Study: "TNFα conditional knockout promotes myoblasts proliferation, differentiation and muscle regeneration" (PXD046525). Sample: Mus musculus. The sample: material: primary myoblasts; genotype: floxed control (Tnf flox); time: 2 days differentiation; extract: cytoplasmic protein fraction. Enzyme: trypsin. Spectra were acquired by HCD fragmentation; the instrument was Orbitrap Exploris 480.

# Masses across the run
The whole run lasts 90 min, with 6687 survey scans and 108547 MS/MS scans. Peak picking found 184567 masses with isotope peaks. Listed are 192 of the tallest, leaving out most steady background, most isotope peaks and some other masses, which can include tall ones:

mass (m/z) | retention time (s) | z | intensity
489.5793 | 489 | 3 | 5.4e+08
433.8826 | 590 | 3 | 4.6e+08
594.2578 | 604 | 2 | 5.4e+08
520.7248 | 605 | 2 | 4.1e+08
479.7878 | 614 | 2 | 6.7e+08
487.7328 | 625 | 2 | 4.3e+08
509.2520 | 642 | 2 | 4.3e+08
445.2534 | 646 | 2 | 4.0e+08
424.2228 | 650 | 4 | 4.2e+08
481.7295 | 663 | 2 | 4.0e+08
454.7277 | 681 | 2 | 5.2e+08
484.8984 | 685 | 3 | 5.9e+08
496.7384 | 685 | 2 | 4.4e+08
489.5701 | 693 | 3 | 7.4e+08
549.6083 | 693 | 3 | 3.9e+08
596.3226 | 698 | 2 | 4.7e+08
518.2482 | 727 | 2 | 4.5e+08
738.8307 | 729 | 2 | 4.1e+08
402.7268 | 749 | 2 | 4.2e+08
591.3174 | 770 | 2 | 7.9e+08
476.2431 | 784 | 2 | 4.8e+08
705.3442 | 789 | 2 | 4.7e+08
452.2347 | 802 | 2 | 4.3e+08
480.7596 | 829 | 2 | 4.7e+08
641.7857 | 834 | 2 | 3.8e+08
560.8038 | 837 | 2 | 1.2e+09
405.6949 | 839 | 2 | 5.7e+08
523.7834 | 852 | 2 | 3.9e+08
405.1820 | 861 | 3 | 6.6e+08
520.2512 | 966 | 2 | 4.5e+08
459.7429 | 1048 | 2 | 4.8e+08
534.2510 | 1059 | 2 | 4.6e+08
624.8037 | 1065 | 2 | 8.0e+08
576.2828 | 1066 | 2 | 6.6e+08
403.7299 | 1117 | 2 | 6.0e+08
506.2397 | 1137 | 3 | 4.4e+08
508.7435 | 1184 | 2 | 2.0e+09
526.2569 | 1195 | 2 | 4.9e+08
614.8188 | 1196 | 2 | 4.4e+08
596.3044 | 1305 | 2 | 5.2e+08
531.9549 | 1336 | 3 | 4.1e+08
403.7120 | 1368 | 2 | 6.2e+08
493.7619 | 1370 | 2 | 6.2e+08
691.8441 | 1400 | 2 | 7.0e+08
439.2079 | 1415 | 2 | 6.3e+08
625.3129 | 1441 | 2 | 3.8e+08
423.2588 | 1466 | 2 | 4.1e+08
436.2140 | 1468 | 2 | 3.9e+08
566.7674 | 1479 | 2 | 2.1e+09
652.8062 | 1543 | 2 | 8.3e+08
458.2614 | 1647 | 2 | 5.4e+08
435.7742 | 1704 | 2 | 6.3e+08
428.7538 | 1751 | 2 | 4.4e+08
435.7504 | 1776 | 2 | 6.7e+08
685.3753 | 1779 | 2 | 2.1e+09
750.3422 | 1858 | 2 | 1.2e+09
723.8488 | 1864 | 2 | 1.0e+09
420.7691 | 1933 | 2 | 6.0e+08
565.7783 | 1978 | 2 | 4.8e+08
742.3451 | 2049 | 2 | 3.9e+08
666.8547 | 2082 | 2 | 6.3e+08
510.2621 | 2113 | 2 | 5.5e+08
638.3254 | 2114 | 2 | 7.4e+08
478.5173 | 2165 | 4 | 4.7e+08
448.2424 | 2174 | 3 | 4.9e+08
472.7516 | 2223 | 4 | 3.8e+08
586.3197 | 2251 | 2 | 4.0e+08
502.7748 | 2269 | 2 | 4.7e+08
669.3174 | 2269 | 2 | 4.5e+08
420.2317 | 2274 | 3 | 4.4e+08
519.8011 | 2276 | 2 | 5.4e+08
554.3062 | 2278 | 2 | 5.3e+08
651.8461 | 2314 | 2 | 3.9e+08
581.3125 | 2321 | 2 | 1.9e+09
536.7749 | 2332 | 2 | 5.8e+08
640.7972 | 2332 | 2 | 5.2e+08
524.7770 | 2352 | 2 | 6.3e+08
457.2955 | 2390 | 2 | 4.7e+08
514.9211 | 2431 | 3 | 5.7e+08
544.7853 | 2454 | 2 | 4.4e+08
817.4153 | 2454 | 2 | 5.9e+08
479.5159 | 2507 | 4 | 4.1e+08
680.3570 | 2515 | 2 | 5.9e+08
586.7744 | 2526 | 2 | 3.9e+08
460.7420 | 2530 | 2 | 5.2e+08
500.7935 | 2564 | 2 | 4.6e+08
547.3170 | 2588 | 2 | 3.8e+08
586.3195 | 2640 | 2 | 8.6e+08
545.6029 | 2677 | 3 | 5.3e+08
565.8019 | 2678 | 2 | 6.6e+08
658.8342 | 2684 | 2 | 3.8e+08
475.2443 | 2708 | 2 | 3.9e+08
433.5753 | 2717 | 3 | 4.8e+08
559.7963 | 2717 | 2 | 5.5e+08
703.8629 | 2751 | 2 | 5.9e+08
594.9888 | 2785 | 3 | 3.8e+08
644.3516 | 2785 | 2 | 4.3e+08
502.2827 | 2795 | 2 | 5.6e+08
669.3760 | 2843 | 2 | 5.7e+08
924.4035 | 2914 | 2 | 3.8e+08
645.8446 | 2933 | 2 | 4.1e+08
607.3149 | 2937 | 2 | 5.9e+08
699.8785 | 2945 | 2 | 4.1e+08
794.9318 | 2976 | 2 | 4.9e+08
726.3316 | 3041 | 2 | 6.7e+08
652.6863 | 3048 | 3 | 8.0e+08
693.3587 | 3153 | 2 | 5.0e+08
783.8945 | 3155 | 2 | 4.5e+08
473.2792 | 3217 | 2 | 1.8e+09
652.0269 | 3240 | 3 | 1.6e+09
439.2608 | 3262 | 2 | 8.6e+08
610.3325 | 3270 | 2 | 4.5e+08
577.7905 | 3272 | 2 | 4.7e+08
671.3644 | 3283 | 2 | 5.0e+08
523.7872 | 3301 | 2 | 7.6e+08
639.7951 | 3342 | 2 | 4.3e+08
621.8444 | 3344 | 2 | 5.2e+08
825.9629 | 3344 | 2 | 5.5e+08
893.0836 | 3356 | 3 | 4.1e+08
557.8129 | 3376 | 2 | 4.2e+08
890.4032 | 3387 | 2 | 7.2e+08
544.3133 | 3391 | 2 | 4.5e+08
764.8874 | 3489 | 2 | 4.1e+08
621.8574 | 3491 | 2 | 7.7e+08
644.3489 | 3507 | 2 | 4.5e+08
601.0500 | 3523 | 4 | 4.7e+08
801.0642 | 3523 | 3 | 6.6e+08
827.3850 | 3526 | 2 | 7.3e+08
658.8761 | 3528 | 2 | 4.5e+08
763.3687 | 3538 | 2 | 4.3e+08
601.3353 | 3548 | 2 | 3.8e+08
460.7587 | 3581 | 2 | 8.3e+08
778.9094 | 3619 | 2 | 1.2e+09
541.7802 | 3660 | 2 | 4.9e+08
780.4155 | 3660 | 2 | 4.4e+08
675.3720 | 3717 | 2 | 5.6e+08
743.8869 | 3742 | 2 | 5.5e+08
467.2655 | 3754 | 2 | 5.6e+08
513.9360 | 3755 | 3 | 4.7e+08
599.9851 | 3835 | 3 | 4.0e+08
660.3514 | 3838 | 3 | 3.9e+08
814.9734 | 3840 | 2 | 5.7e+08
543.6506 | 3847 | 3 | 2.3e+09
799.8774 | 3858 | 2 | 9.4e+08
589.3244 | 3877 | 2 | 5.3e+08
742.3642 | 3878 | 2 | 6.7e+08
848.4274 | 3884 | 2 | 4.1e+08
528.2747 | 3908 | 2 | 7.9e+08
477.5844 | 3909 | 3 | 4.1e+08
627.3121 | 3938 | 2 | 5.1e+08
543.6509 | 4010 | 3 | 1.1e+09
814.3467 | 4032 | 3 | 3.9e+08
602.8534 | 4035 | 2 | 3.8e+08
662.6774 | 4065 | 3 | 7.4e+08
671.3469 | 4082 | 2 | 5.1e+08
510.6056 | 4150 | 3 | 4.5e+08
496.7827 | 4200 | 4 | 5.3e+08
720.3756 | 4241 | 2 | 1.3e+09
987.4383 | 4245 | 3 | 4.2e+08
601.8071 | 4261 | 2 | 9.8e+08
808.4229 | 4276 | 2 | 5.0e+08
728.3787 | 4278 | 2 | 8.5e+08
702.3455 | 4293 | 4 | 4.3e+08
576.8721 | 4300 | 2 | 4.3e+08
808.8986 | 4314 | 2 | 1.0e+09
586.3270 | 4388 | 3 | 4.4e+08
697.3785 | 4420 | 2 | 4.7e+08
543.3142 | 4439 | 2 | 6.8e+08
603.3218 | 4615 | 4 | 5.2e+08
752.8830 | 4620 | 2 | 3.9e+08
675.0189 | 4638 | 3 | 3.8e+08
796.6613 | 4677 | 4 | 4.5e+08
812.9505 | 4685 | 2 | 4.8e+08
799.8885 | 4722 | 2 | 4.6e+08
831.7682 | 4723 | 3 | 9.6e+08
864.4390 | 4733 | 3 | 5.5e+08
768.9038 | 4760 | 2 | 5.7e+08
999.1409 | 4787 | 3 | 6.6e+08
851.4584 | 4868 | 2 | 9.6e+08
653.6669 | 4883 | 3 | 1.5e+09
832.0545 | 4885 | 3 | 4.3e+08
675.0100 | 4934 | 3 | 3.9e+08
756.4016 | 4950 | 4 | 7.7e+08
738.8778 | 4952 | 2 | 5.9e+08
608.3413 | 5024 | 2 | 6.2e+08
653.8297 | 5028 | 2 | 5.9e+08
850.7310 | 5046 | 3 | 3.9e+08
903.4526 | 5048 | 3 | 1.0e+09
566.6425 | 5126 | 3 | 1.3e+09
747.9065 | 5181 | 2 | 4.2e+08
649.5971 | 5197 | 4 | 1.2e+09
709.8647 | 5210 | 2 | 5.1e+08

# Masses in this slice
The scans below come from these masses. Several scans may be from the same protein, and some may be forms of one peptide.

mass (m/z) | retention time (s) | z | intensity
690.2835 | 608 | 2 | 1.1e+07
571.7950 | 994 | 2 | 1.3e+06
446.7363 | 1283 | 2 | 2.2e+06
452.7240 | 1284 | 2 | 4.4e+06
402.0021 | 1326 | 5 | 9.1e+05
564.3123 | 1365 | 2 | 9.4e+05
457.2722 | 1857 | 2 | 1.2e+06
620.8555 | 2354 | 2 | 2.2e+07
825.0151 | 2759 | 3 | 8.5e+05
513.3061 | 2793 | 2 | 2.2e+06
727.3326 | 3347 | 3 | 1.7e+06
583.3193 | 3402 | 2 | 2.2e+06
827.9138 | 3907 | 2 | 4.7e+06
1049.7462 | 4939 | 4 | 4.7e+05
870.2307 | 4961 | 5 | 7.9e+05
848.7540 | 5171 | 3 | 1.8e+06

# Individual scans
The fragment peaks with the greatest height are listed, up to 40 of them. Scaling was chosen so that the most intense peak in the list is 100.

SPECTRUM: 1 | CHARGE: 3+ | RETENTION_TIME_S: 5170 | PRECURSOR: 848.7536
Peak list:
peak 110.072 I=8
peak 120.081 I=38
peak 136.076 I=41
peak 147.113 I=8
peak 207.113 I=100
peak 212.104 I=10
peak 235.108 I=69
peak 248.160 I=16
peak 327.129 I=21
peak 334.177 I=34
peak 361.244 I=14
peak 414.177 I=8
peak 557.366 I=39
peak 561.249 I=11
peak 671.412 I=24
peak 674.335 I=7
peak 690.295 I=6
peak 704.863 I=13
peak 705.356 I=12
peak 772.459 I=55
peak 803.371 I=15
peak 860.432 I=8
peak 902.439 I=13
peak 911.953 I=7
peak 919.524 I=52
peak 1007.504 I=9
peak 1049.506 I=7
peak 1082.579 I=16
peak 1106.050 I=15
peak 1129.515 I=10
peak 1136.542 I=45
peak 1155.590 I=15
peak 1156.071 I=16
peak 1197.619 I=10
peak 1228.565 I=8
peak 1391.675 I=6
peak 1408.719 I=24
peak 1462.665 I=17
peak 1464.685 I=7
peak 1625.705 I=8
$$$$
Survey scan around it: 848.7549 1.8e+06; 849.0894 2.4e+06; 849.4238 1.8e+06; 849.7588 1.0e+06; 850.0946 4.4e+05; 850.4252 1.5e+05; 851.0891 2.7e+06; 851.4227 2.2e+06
Proposed peptides:
- SFVLEFHFEPNDYFTNPVLTK: 99%
Fragment assignments: 207.113: a2; 235.108: b2; 772.459: y7; 919.524: y8; 1136.542: b9; 136.076: immonium Y; 557.366: y5; 120.081: immonium F; 334.177: b3; 1408.719: y12; 671.412: y6; 327.129: internal-PND; 1462.665: b12; 248.160: y2; 1082.579: y9; 1106.050: y18 2+; 1155.590: y19 2+; 361.244: y3; 704.863: y12 2+; 902.439: y15-H2O 2+; 705.356: b6-H2O; 561.249: internal-EFHF; 212.104: internal-PN; 1197.619: y10; 1007.504: b8; 414.177: internal-EFH; 147.113: y1; 1625.705: b13; 860.432: b7; 110.072: immonium H; 674.335: b11 2+; 1049.506: y17 2+; 1391.675: y12-NH3

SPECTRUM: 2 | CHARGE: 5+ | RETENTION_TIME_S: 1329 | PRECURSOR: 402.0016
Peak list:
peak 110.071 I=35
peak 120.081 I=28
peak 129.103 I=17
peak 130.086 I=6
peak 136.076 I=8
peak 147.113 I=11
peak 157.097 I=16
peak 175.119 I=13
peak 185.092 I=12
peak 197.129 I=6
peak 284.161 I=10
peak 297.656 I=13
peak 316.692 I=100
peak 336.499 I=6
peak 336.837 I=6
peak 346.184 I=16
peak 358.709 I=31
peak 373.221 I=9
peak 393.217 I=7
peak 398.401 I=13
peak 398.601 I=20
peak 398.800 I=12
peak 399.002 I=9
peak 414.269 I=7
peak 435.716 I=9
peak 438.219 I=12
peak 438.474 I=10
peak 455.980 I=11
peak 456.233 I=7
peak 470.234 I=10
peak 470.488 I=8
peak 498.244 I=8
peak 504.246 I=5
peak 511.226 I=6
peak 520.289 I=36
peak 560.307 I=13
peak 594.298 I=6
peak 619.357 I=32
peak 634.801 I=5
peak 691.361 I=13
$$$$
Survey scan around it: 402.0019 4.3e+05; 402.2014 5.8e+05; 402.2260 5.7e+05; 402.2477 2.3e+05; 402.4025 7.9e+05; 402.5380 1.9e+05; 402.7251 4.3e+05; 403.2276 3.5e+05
Proposed peptides:
- QGADRPLGGFHGC[+57.0215]IHEVR: 60%
Fragment assignments: 110.071: immonium H; 120.081: immonium F; 398.601: parent-NH3 5+; 175.119: y1; 398.401: parent-H2O 5+; 398.800: parent-NH3 5+ isotope; 435.716: y7 2+; 399.002: parent-NH3 5+ 2nd isotope; 336.499: y8 3+; 511.226: b5-NH3; 504.246: y8 2+; 634.801: y11 2+

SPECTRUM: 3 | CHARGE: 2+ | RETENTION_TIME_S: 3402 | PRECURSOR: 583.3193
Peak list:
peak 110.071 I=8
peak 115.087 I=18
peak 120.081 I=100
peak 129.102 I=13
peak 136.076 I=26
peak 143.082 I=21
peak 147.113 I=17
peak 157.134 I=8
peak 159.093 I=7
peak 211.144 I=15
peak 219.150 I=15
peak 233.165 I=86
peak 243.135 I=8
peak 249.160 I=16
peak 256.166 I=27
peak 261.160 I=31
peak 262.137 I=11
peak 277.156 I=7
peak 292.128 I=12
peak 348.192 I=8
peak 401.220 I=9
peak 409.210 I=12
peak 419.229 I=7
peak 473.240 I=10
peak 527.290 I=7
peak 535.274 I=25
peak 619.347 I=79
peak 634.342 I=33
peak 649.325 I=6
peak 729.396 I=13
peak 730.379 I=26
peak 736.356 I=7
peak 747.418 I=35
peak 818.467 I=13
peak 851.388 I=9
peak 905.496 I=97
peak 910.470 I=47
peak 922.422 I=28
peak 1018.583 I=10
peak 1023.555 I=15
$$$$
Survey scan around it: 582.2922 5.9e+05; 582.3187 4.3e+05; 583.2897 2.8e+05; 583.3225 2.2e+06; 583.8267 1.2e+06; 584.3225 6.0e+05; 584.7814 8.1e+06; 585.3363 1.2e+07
Proposed peptides:
- AALYQPLFDK: 99%
Fragment assignments: 120.081: immonium F; 233.165: internal-LF-CO; 619.347: y5; 910.470: y7; 261.160: internal-LF; 256.166: b3; 730.379: y6-NH3; 136.076: immonium Y; 143.082: b2; 115.087: a2; 147.113: y1; 249.160: internal-LY-CO; 211.144: internal-PL; 1023.555: y8; 729.396: y6-H2O; 129.102: y1-H2O; 292.128: internal-YQ; 409.210: y3; 262.137: y2; 473.240: internal-PLFD; 401.220: b4-H2O; 348.192: internal-ALY; 277.156: internal-LY; 419.229: b4

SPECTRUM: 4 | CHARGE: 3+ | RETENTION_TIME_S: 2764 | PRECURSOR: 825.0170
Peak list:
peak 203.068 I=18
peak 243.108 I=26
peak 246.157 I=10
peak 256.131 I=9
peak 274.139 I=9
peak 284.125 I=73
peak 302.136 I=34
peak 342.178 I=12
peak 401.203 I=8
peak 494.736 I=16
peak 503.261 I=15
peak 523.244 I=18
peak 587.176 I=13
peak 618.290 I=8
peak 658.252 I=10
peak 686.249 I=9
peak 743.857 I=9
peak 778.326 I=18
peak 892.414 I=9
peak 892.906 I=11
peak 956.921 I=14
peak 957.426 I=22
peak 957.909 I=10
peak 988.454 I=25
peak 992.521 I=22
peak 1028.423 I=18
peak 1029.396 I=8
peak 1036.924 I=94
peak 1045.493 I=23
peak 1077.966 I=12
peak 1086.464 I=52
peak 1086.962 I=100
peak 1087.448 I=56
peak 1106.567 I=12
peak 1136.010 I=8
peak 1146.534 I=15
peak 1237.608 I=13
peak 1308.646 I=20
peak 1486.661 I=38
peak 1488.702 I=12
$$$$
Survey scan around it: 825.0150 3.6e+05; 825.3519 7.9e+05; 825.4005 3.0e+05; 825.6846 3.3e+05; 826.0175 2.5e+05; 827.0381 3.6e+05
Proposed peptides:
- DSVVC[+57.0215]EC[+57.0215]HPGWTGPLC[+57.0215]DQEAR: 99%
Fragment assignments: 1086.962: y18 2+ isotope; 1036.924: y17 2+; 284.125: b3-H2O; 1086.464: y18 2+; 1486.661: y13; 302.136: b3; 988.454: y8; 1045.493: y9; 957.426: y16 2+ isotope; 778.326: y6; 203.068: b2; 1028.423: y17-NH3 2+; 523.244: y9 2+; 494.736: y8 2+; 503.261: y4; 1146.534: y10; 956.921: y16 2+; 587.176: internal-C[+57.0215]EC[+57.0215]H; 1077.966: y18-NH3 2+; 246.157: y2; 256.131: internal-TGP; 743.857: y13 2+; 274.139: a3; 1136.010: y19 2+; 401.203: b4; 618.290: y5

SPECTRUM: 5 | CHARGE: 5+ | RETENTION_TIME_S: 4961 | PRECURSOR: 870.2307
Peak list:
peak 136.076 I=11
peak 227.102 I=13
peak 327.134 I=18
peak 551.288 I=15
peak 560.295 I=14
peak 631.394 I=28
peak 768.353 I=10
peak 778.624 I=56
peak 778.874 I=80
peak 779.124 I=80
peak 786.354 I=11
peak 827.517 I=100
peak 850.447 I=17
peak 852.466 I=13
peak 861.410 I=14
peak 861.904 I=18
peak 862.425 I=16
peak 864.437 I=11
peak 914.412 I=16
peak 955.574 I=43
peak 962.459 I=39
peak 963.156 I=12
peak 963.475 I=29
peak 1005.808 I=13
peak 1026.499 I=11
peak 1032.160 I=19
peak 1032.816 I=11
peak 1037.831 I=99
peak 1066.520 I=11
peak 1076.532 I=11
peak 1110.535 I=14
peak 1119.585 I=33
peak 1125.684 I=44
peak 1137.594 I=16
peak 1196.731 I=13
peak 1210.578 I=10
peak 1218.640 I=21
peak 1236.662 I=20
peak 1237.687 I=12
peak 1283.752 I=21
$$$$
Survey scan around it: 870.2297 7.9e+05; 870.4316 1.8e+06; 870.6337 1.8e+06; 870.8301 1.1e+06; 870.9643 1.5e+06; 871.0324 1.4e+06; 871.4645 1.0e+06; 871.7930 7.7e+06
Proposed peptides:
- VLTLHGNDISSVPEGSFNDLTSLSHLALGTNPLHC[+57.0215]DC[+57.0215]SLR: 60%
Fragment assignments: 1037.831: y28 3+; 962.459: y26 3+; 1119.585: b11-H2O; 1218.640: b12-H2O; 1236.662: b12; 850.447: b8; 1137.594: b11; 560.295: b11-H2O 2+

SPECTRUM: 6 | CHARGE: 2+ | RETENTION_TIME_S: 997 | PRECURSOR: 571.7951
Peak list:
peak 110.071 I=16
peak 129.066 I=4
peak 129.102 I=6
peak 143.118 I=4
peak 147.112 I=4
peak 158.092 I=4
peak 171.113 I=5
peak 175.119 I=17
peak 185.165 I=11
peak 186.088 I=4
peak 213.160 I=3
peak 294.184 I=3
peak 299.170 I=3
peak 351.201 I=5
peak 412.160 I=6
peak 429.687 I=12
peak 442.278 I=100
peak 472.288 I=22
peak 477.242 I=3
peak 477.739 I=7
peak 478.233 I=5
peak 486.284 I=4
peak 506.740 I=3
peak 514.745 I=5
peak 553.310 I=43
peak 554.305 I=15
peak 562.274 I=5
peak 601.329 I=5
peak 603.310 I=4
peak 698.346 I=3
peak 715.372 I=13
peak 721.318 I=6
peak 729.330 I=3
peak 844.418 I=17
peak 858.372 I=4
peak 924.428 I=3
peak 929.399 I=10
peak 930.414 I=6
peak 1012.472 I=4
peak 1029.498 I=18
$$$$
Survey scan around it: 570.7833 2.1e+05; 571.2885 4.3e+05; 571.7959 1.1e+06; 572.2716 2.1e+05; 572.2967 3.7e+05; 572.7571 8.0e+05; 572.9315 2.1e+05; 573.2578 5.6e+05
Proposed peptides:
- IGQENEPSIR: 99%
Fragment assignments: 472.288: y4; 1029.498: y9; 175.119: y1; 844.418: y7; 715.372: y6; 477.739: y8-H2O 2+; 171.113: b2; 478.233: y8-NH3 2+; 601.329: y5; 143.118: a2; 158.092: y1-NH3; 1012.472: y9-NH3; 299.170: b3; 698.346: y6-NH3; 506.740: y9-NH3 2+

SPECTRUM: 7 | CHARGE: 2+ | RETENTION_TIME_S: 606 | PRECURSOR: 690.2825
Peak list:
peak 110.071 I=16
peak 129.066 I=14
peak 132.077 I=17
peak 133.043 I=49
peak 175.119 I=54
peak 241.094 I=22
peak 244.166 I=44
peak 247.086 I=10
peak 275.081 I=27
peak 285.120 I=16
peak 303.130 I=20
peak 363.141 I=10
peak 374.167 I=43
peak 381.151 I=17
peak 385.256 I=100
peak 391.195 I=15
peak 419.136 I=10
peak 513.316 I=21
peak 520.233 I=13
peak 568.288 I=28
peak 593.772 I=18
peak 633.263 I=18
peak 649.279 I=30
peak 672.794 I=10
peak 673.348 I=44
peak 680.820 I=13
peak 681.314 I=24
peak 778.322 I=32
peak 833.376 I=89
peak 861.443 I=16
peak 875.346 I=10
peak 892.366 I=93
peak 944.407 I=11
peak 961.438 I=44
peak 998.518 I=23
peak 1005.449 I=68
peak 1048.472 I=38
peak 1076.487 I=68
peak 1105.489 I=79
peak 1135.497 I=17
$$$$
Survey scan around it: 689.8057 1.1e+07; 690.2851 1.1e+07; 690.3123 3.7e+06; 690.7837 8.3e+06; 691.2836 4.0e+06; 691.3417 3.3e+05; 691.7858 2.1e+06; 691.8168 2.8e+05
Proposed peptides:
- GGC[+57.0215]GSQC[+57.0215]C[+57.0215]QPIR: 99%
Fragment assignments: 385.256: y3; 833.376: y6; 1105.489: y9; 175.119: y1; 133.043: immonium C(cam); 961.438: y7; 673.348: y5; 1048.472: y8; 275.081: b3; 513.316: y4; 633.263: y10 2+; 944.407: y7-NH3; 247.086: a3; 419.136: b5

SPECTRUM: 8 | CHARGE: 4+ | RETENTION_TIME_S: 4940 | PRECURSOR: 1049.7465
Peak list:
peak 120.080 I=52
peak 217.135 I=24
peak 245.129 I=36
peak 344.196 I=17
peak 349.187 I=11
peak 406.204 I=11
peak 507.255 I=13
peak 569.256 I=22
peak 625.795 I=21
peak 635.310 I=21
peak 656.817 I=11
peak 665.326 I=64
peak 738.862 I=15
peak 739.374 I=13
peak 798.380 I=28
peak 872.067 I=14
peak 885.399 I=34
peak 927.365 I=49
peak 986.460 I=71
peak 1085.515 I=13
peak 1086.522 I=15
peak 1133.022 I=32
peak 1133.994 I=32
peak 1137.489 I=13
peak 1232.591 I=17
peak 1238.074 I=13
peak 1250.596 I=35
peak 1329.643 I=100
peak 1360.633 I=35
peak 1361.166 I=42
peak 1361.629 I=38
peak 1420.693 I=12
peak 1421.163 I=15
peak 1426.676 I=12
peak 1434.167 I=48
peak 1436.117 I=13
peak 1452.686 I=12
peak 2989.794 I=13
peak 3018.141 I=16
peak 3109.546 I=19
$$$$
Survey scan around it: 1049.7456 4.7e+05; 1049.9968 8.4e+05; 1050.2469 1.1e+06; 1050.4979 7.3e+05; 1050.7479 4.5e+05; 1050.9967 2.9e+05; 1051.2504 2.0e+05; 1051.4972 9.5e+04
Proposed peptides:
- PSHSSC[+57.0215]EAAPLLPNMAETHYAPLSSAFPFVTSYQTGSSR: 90%
Fragment assignments: 1329.643: y12; 986.460: y9; 665.326: y12 2+; 120.080: immonium F; 927.365: b9; 1434.167: b27 2+; 245.129: y2-NH3; 1250.596: b12; 1360.633: b26 2+; 885.399: y8; 1133.022: b21 2+; 798.380: y7; 569.256: b11 2+; 635.310: y6; 625.795: b12 2+; 344.196: internal-PFV; 1232.591: y11; 738.862: y13 2+; 1086.522: y10 isotope; 507.255: y5; 1137.489: b11; 1238.074: b23 2+; 1085.515: y10; 656.817: y12-NH3 2+; 349.187: y3; 406.204: y4

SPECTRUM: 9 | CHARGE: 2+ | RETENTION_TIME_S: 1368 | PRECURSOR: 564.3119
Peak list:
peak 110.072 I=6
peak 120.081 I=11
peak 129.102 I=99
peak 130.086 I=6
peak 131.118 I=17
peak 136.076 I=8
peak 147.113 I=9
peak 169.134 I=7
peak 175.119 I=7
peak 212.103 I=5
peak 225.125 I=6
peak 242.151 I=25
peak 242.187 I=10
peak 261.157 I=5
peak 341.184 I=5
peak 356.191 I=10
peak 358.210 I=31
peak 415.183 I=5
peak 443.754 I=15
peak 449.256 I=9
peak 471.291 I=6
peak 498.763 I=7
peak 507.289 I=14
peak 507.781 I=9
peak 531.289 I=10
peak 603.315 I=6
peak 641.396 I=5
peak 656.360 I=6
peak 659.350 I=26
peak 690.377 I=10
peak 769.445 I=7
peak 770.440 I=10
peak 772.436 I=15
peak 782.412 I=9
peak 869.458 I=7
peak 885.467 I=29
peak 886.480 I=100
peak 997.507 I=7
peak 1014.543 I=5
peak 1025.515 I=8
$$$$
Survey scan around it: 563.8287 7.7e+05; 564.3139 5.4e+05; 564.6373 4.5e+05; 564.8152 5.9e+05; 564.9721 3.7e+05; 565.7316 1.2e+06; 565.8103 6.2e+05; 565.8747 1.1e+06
Proposed peptides:
- LQNIQENIR: 99%
Fragment assignments: 886.480: y7; 659.350: y5; 242.151: b2; 772.436: y6; 356.191: b3; 531.289: y4; 869.458: y7-NH3; 175.119: y1; 498.763: y8-H2O 2+; 997.507: y8-NH3; 225.125: b2-NH3; 1014.543: y8

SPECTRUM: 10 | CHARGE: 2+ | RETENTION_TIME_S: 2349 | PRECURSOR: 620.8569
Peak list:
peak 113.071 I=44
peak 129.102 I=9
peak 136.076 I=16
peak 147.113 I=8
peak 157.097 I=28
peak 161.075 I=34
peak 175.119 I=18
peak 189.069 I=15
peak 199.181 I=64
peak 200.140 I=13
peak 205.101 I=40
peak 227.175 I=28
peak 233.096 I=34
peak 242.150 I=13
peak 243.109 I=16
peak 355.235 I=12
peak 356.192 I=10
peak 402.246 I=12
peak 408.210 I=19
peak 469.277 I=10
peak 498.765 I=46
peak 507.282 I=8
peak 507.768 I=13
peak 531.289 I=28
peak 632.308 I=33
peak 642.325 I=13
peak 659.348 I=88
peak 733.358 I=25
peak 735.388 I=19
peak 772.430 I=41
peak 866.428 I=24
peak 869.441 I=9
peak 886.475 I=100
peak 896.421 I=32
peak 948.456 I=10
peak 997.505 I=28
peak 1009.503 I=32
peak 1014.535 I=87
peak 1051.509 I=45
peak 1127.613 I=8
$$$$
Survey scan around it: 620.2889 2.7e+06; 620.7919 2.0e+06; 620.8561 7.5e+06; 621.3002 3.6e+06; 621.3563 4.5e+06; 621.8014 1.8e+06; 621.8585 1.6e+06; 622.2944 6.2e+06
Relative to scan 9, the neutral mass is about 113.09 Da heavier. The peaks in common include that scan's y1, y4, y5, y6, y7 and y8. Moved by the same mass: that scan's b2 to 355.235 (b3 here), b3 to 469.277 (b4 here).
Proposed peptides:
- LLQNIQENIR: 99%
Fragment assignments: 886.475: y7; 659.348: y5; 1014.535: y8; 199.181: a2; 498.765: y8-H2O 2+; 772.430: y6; 227.175: b2; 997.505: y8-NH3; 531.289: y4; 175.119: y1; 243.109: internal-QN; 642.325: y5-NH3; 242.150: internal-LQ; 507.768: y8 2+; 402.246: y3; 355.235: b3; 356.192: internal-LQN; 469.277: b4; 869.441: y7-NH3; 1127.613: y9
Apparently also in the isolation window: GMGGAMDLVSSSK (2+, m/z 620.29): 147.113: y1; 189.069: b2; 408.210: y4; 735.388: y7; 866.428: y8; 1051.509: y11

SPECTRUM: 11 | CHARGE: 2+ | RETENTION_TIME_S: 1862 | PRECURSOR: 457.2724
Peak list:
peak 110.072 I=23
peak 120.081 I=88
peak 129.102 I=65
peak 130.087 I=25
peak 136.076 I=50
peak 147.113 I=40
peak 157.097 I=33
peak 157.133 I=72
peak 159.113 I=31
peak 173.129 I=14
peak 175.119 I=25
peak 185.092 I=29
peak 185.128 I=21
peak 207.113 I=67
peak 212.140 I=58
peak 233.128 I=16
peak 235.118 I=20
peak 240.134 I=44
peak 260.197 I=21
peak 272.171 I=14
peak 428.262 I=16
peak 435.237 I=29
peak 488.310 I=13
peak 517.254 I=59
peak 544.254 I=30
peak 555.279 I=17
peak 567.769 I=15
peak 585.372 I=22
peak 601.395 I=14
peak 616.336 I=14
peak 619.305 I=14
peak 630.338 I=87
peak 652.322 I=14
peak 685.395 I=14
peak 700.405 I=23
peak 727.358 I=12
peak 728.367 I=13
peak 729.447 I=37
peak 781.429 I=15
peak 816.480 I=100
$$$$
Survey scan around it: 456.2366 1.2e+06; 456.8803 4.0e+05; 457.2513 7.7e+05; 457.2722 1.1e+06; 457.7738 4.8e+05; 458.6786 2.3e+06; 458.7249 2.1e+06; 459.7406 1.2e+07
Proposed peptides:
- PSQLEVLK: 99%
Fragment assignments: 816.480: y7; 129.102: y1-H2O; 147.113: y1; 729.447: y6; 157.097: a2; 185.092: b2; 130.087: y1-NH3; 260.197: y2; 555.279: b5; 601.395: y5; 488.310: y4

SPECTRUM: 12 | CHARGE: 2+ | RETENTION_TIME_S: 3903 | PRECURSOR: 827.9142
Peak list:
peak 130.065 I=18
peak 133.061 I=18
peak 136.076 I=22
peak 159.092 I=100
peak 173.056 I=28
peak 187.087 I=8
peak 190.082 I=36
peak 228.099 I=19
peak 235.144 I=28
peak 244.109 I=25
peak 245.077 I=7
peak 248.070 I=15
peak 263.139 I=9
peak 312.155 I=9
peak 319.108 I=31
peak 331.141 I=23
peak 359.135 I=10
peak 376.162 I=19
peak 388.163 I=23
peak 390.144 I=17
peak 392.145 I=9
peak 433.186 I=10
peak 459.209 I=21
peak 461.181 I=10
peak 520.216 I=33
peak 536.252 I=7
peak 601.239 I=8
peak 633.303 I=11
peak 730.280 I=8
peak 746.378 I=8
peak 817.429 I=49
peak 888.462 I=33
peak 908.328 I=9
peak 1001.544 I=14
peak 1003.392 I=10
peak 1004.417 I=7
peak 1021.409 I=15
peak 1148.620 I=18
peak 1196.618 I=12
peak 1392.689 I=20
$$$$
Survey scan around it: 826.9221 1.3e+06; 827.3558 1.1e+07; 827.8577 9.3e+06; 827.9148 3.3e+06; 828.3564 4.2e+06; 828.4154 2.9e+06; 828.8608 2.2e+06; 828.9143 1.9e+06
Proposed peptides:
- YVN[+0.9840]EFLAPALC[+57.0215]TQK: 98%
Fragment assignments: 817.429: y7; 888.462: y8; 235.144: a2; 136.076: immonium Y; 1392.689: y12; 1148.620: y10; 390.144: internal-C[+57.0215]TQ; 1001.544: y9; 392.145: internal-N[+0.9840]EF; 263.139: b2; 746.378: y13 2+; 536.252: y4

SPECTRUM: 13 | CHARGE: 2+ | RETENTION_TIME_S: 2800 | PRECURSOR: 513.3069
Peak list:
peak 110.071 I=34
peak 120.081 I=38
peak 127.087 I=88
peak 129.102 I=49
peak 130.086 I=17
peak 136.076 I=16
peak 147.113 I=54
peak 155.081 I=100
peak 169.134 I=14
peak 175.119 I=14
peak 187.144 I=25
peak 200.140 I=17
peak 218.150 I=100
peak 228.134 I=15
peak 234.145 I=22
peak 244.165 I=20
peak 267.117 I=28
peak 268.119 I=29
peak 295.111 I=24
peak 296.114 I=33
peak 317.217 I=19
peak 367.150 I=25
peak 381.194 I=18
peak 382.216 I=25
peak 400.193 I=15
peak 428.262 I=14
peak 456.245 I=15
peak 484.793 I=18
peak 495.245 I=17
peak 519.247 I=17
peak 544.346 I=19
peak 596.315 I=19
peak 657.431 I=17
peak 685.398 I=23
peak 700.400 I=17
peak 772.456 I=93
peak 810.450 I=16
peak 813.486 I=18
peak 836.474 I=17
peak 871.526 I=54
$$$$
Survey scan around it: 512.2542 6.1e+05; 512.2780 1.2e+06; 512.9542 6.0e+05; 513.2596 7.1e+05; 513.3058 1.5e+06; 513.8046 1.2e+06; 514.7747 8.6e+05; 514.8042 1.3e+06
Proposed peptides:
- GPVDINIVAK: 90%
Fragment assignments: 218.150: y2; 155.081: b2; 772.456: y7; 127.087: a2; 147.113: y1; 871.526: y8; 129.102: y1-H2O; 544.346: y5; 317.217: y3; 484.793: y9 2+; 657.431: y6; 130.086: y1-NH3; 200.140: y2-H2O; 228.134: internal-IN; 456.245: internal-DINI

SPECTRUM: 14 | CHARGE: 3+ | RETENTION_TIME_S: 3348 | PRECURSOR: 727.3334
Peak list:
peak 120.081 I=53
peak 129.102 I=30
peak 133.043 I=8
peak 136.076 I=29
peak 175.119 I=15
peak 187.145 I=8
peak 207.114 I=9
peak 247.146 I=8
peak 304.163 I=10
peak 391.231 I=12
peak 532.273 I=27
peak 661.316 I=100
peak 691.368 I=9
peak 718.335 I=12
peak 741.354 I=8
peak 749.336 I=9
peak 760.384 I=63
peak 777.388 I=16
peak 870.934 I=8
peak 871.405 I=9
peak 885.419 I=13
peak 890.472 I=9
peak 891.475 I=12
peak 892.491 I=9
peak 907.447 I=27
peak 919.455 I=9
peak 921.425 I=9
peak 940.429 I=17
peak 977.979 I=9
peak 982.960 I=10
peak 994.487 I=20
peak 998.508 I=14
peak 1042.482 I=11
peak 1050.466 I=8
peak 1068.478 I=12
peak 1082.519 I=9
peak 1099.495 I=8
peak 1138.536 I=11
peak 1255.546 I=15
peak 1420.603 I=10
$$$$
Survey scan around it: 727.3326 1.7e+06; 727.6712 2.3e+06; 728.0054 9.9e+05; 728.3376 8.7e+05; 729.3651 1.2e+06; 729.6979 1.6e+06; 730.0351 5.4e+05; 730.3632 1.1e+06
Proposed peptides:
- KYVFQC[+57.0215]TDGSSFVEEVER: 90%
Fragment assignments: 661.316: y5; 760.384: y6; 120.081: immonium F; 136.076: immonium Y; 907.447: y7; 532.273: y4; 994.487: y8; 175.119: y1; 1255.546: b11-H2O; 391.231: b3; 1042.482: b8; 1138.536: y10; 304.163: y2; 1420.603: b12; 1099.495: b9; 133.043: immonium C(cam); 247.146: internal-VF

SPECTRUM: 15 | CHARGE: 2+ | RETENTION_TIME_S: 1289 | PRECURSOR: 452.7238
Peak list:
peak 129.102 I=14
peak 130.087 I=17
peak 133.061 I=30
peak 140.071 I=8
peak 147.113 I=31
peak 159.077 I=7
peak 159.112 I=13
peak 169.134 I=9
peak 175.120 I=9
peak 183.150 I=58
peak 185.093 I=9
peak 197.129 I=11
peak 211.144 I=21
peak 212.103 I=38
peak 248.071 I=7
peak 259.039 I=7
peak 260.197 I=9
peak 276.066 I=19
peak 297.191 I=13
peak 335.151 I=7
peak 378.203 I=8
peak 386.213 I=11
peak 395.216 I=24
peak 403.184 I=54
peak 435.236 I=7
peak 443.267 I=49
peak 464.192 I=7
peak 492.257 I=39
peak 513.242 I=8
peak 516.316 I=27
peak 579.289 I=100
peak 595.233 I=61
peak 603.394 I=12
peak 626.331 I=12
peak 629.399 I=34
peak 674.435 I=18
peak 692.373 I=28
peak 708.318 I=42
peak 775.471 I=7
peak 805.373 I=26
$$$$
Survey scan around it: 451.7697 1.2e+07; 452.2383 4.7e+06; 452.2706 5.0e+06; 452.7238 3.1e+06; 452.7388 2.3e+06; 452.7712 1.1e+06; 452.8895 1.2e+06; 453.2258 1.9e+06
Proposed peptides:
- VPIMEC[+57.0215]R: 99%
Fragment assignments: 595.233: y4; 403.184: y6 2+; 708.318: y5; 805.373: y6; 197.129: b2; 169.134: a2; 175.120: y1; 464.192: y3; 335.151: y2
Apparently also in the isolation window: GGPLSGPYR (2+, m/z 452.24): 212.103: b3; 435.236: y3; 492.257: y4; 579.289: y5; 692.373: y6

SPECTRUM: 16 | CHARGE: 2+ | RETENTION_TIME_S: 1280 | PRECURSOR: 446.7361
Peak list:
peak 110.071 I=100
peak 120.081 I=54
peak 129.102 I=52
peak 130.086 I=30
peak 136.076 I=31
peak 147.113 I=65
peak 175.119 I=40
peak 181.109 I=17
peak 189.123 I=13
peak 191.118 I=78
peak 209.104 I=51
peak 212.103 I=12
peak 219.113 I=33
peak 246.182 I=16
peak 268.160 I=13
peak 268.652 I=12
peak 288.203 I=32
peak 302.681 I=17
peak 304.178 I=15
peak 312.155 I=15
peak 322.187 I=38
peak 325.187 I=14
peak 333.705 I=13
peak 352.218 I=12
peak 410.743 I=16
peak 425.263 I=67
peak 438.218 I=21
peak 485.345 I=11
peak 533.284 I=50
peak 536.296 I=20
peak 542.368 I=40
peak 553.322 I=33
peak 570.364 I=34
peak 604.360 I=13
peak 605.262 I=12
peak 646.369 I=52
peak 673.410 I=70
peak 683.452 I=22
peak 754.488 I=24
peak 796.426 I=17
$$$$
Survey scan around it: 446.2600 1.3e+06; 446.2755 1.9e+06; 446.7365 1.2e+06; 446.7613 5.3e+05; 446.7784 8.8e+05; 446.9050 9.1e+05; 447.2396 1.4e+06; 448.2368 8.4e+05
Proposed peptides:
- [-17.0265]-QDIQHLR: 99%
Fragment assignments: 110.071: immonium H; 425.263: y3; 175.119: y1; 553.322: y4; 288.203: y2; 438.218: parent-NH3 2+; 536.296: y4-NH3; 312.155: a3; 325.187: y5-NH3 2+; 333.705: y5 2+; 605.262: b5; 268.652: y4-NH3 2+
Apparently also in the isolation window: HAIPNLVK (2+, m/z 446.28): 147.113: y1; 209.104: b2; 246.182: y2; 322.187: b3; 533.284: b5; 570.364: y5; 646.369: b6; 754.488: y7

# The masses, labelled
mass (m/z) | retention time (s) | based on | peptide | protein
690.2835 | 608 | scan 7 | GGC[+57.0215]GSQC[+57.0215]C[+57.0215]QPIR | Slit3
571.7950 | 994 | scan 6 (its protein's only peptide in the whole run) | IGQENEPSIR | Nat9 (rests on one peptide)
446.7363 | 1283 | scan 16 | [-17.0265]-QDIQHLR | Slmap
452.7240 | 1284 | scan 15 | VPIMEC[+57.0215]R | Slit3
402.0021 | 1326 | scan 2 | QGADRPLGGFHGC[+57.0215]IHEVR (uncertain) | Slit3, if the peptide is right
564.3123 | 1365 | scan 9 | LQNIQENIR | Irgm1
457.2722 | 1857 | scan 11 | PSQLEVLK | Ptpmt1
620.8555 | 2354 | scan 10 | LLQNIQENIR | Irgm1
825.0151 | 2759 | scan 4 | DSVVC[+57.0215]EC[+57.0215]HPGWTGPLC[+57.0215]DQEAR | Slit3
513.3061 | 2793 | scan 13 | GPVDINIVAK | Slit3
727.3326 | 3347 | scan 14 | KYVFQC[+57.0215]TDGSSFVEEVER | Slit3
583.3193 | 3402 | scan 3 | AALYQPLFDK | Nap1l4
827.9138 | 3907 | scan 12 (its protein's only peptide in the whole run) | YVN[+0.9840]EFLAPALC[+57.0215]TQK | Eno1 (rests on one peptide)
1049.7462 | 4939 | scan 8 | PSHSSC[+57.0215]EAAPLLPNMAETHYAPLSSAFPFVTSYQTGSSR | Irgm1
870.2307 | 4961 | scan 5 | VLTLHGNDISSVPEGSFNDLTSLSHLALGTNPLHC[+57.0215]DC[+57.0215]SLR (uncertain) | Slit3, if the peptide is right
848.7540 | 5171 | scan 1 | SFVLEFHFEPNDYFTNPVLTK | Nap1l4

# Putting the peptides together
- Scans 1 and 3: 2 peptides of Nucleosome assembly protein 1-like 4 (Nap1l4, Q78ZA7). These scans cover residues 96-105 and 203-223 of its 375 residues.
- Scans 4, 7, 13, 14 and 15: 5 peptides of Slit homolog 3 protein (Slit3, Q9WVB4). These scans cover residues 907-916, 1349-1369, 1473-1491 and 1496-1513 of its 1523 residues. Scans 2 and 5 may belong here too.
- Scans 8, 9 and 10: 3 peptides of Immunity-related GTPase family M protein 1 (Irgm1, Q60766). These scans cover residues 3-41 and 206-215 of its 409 residues.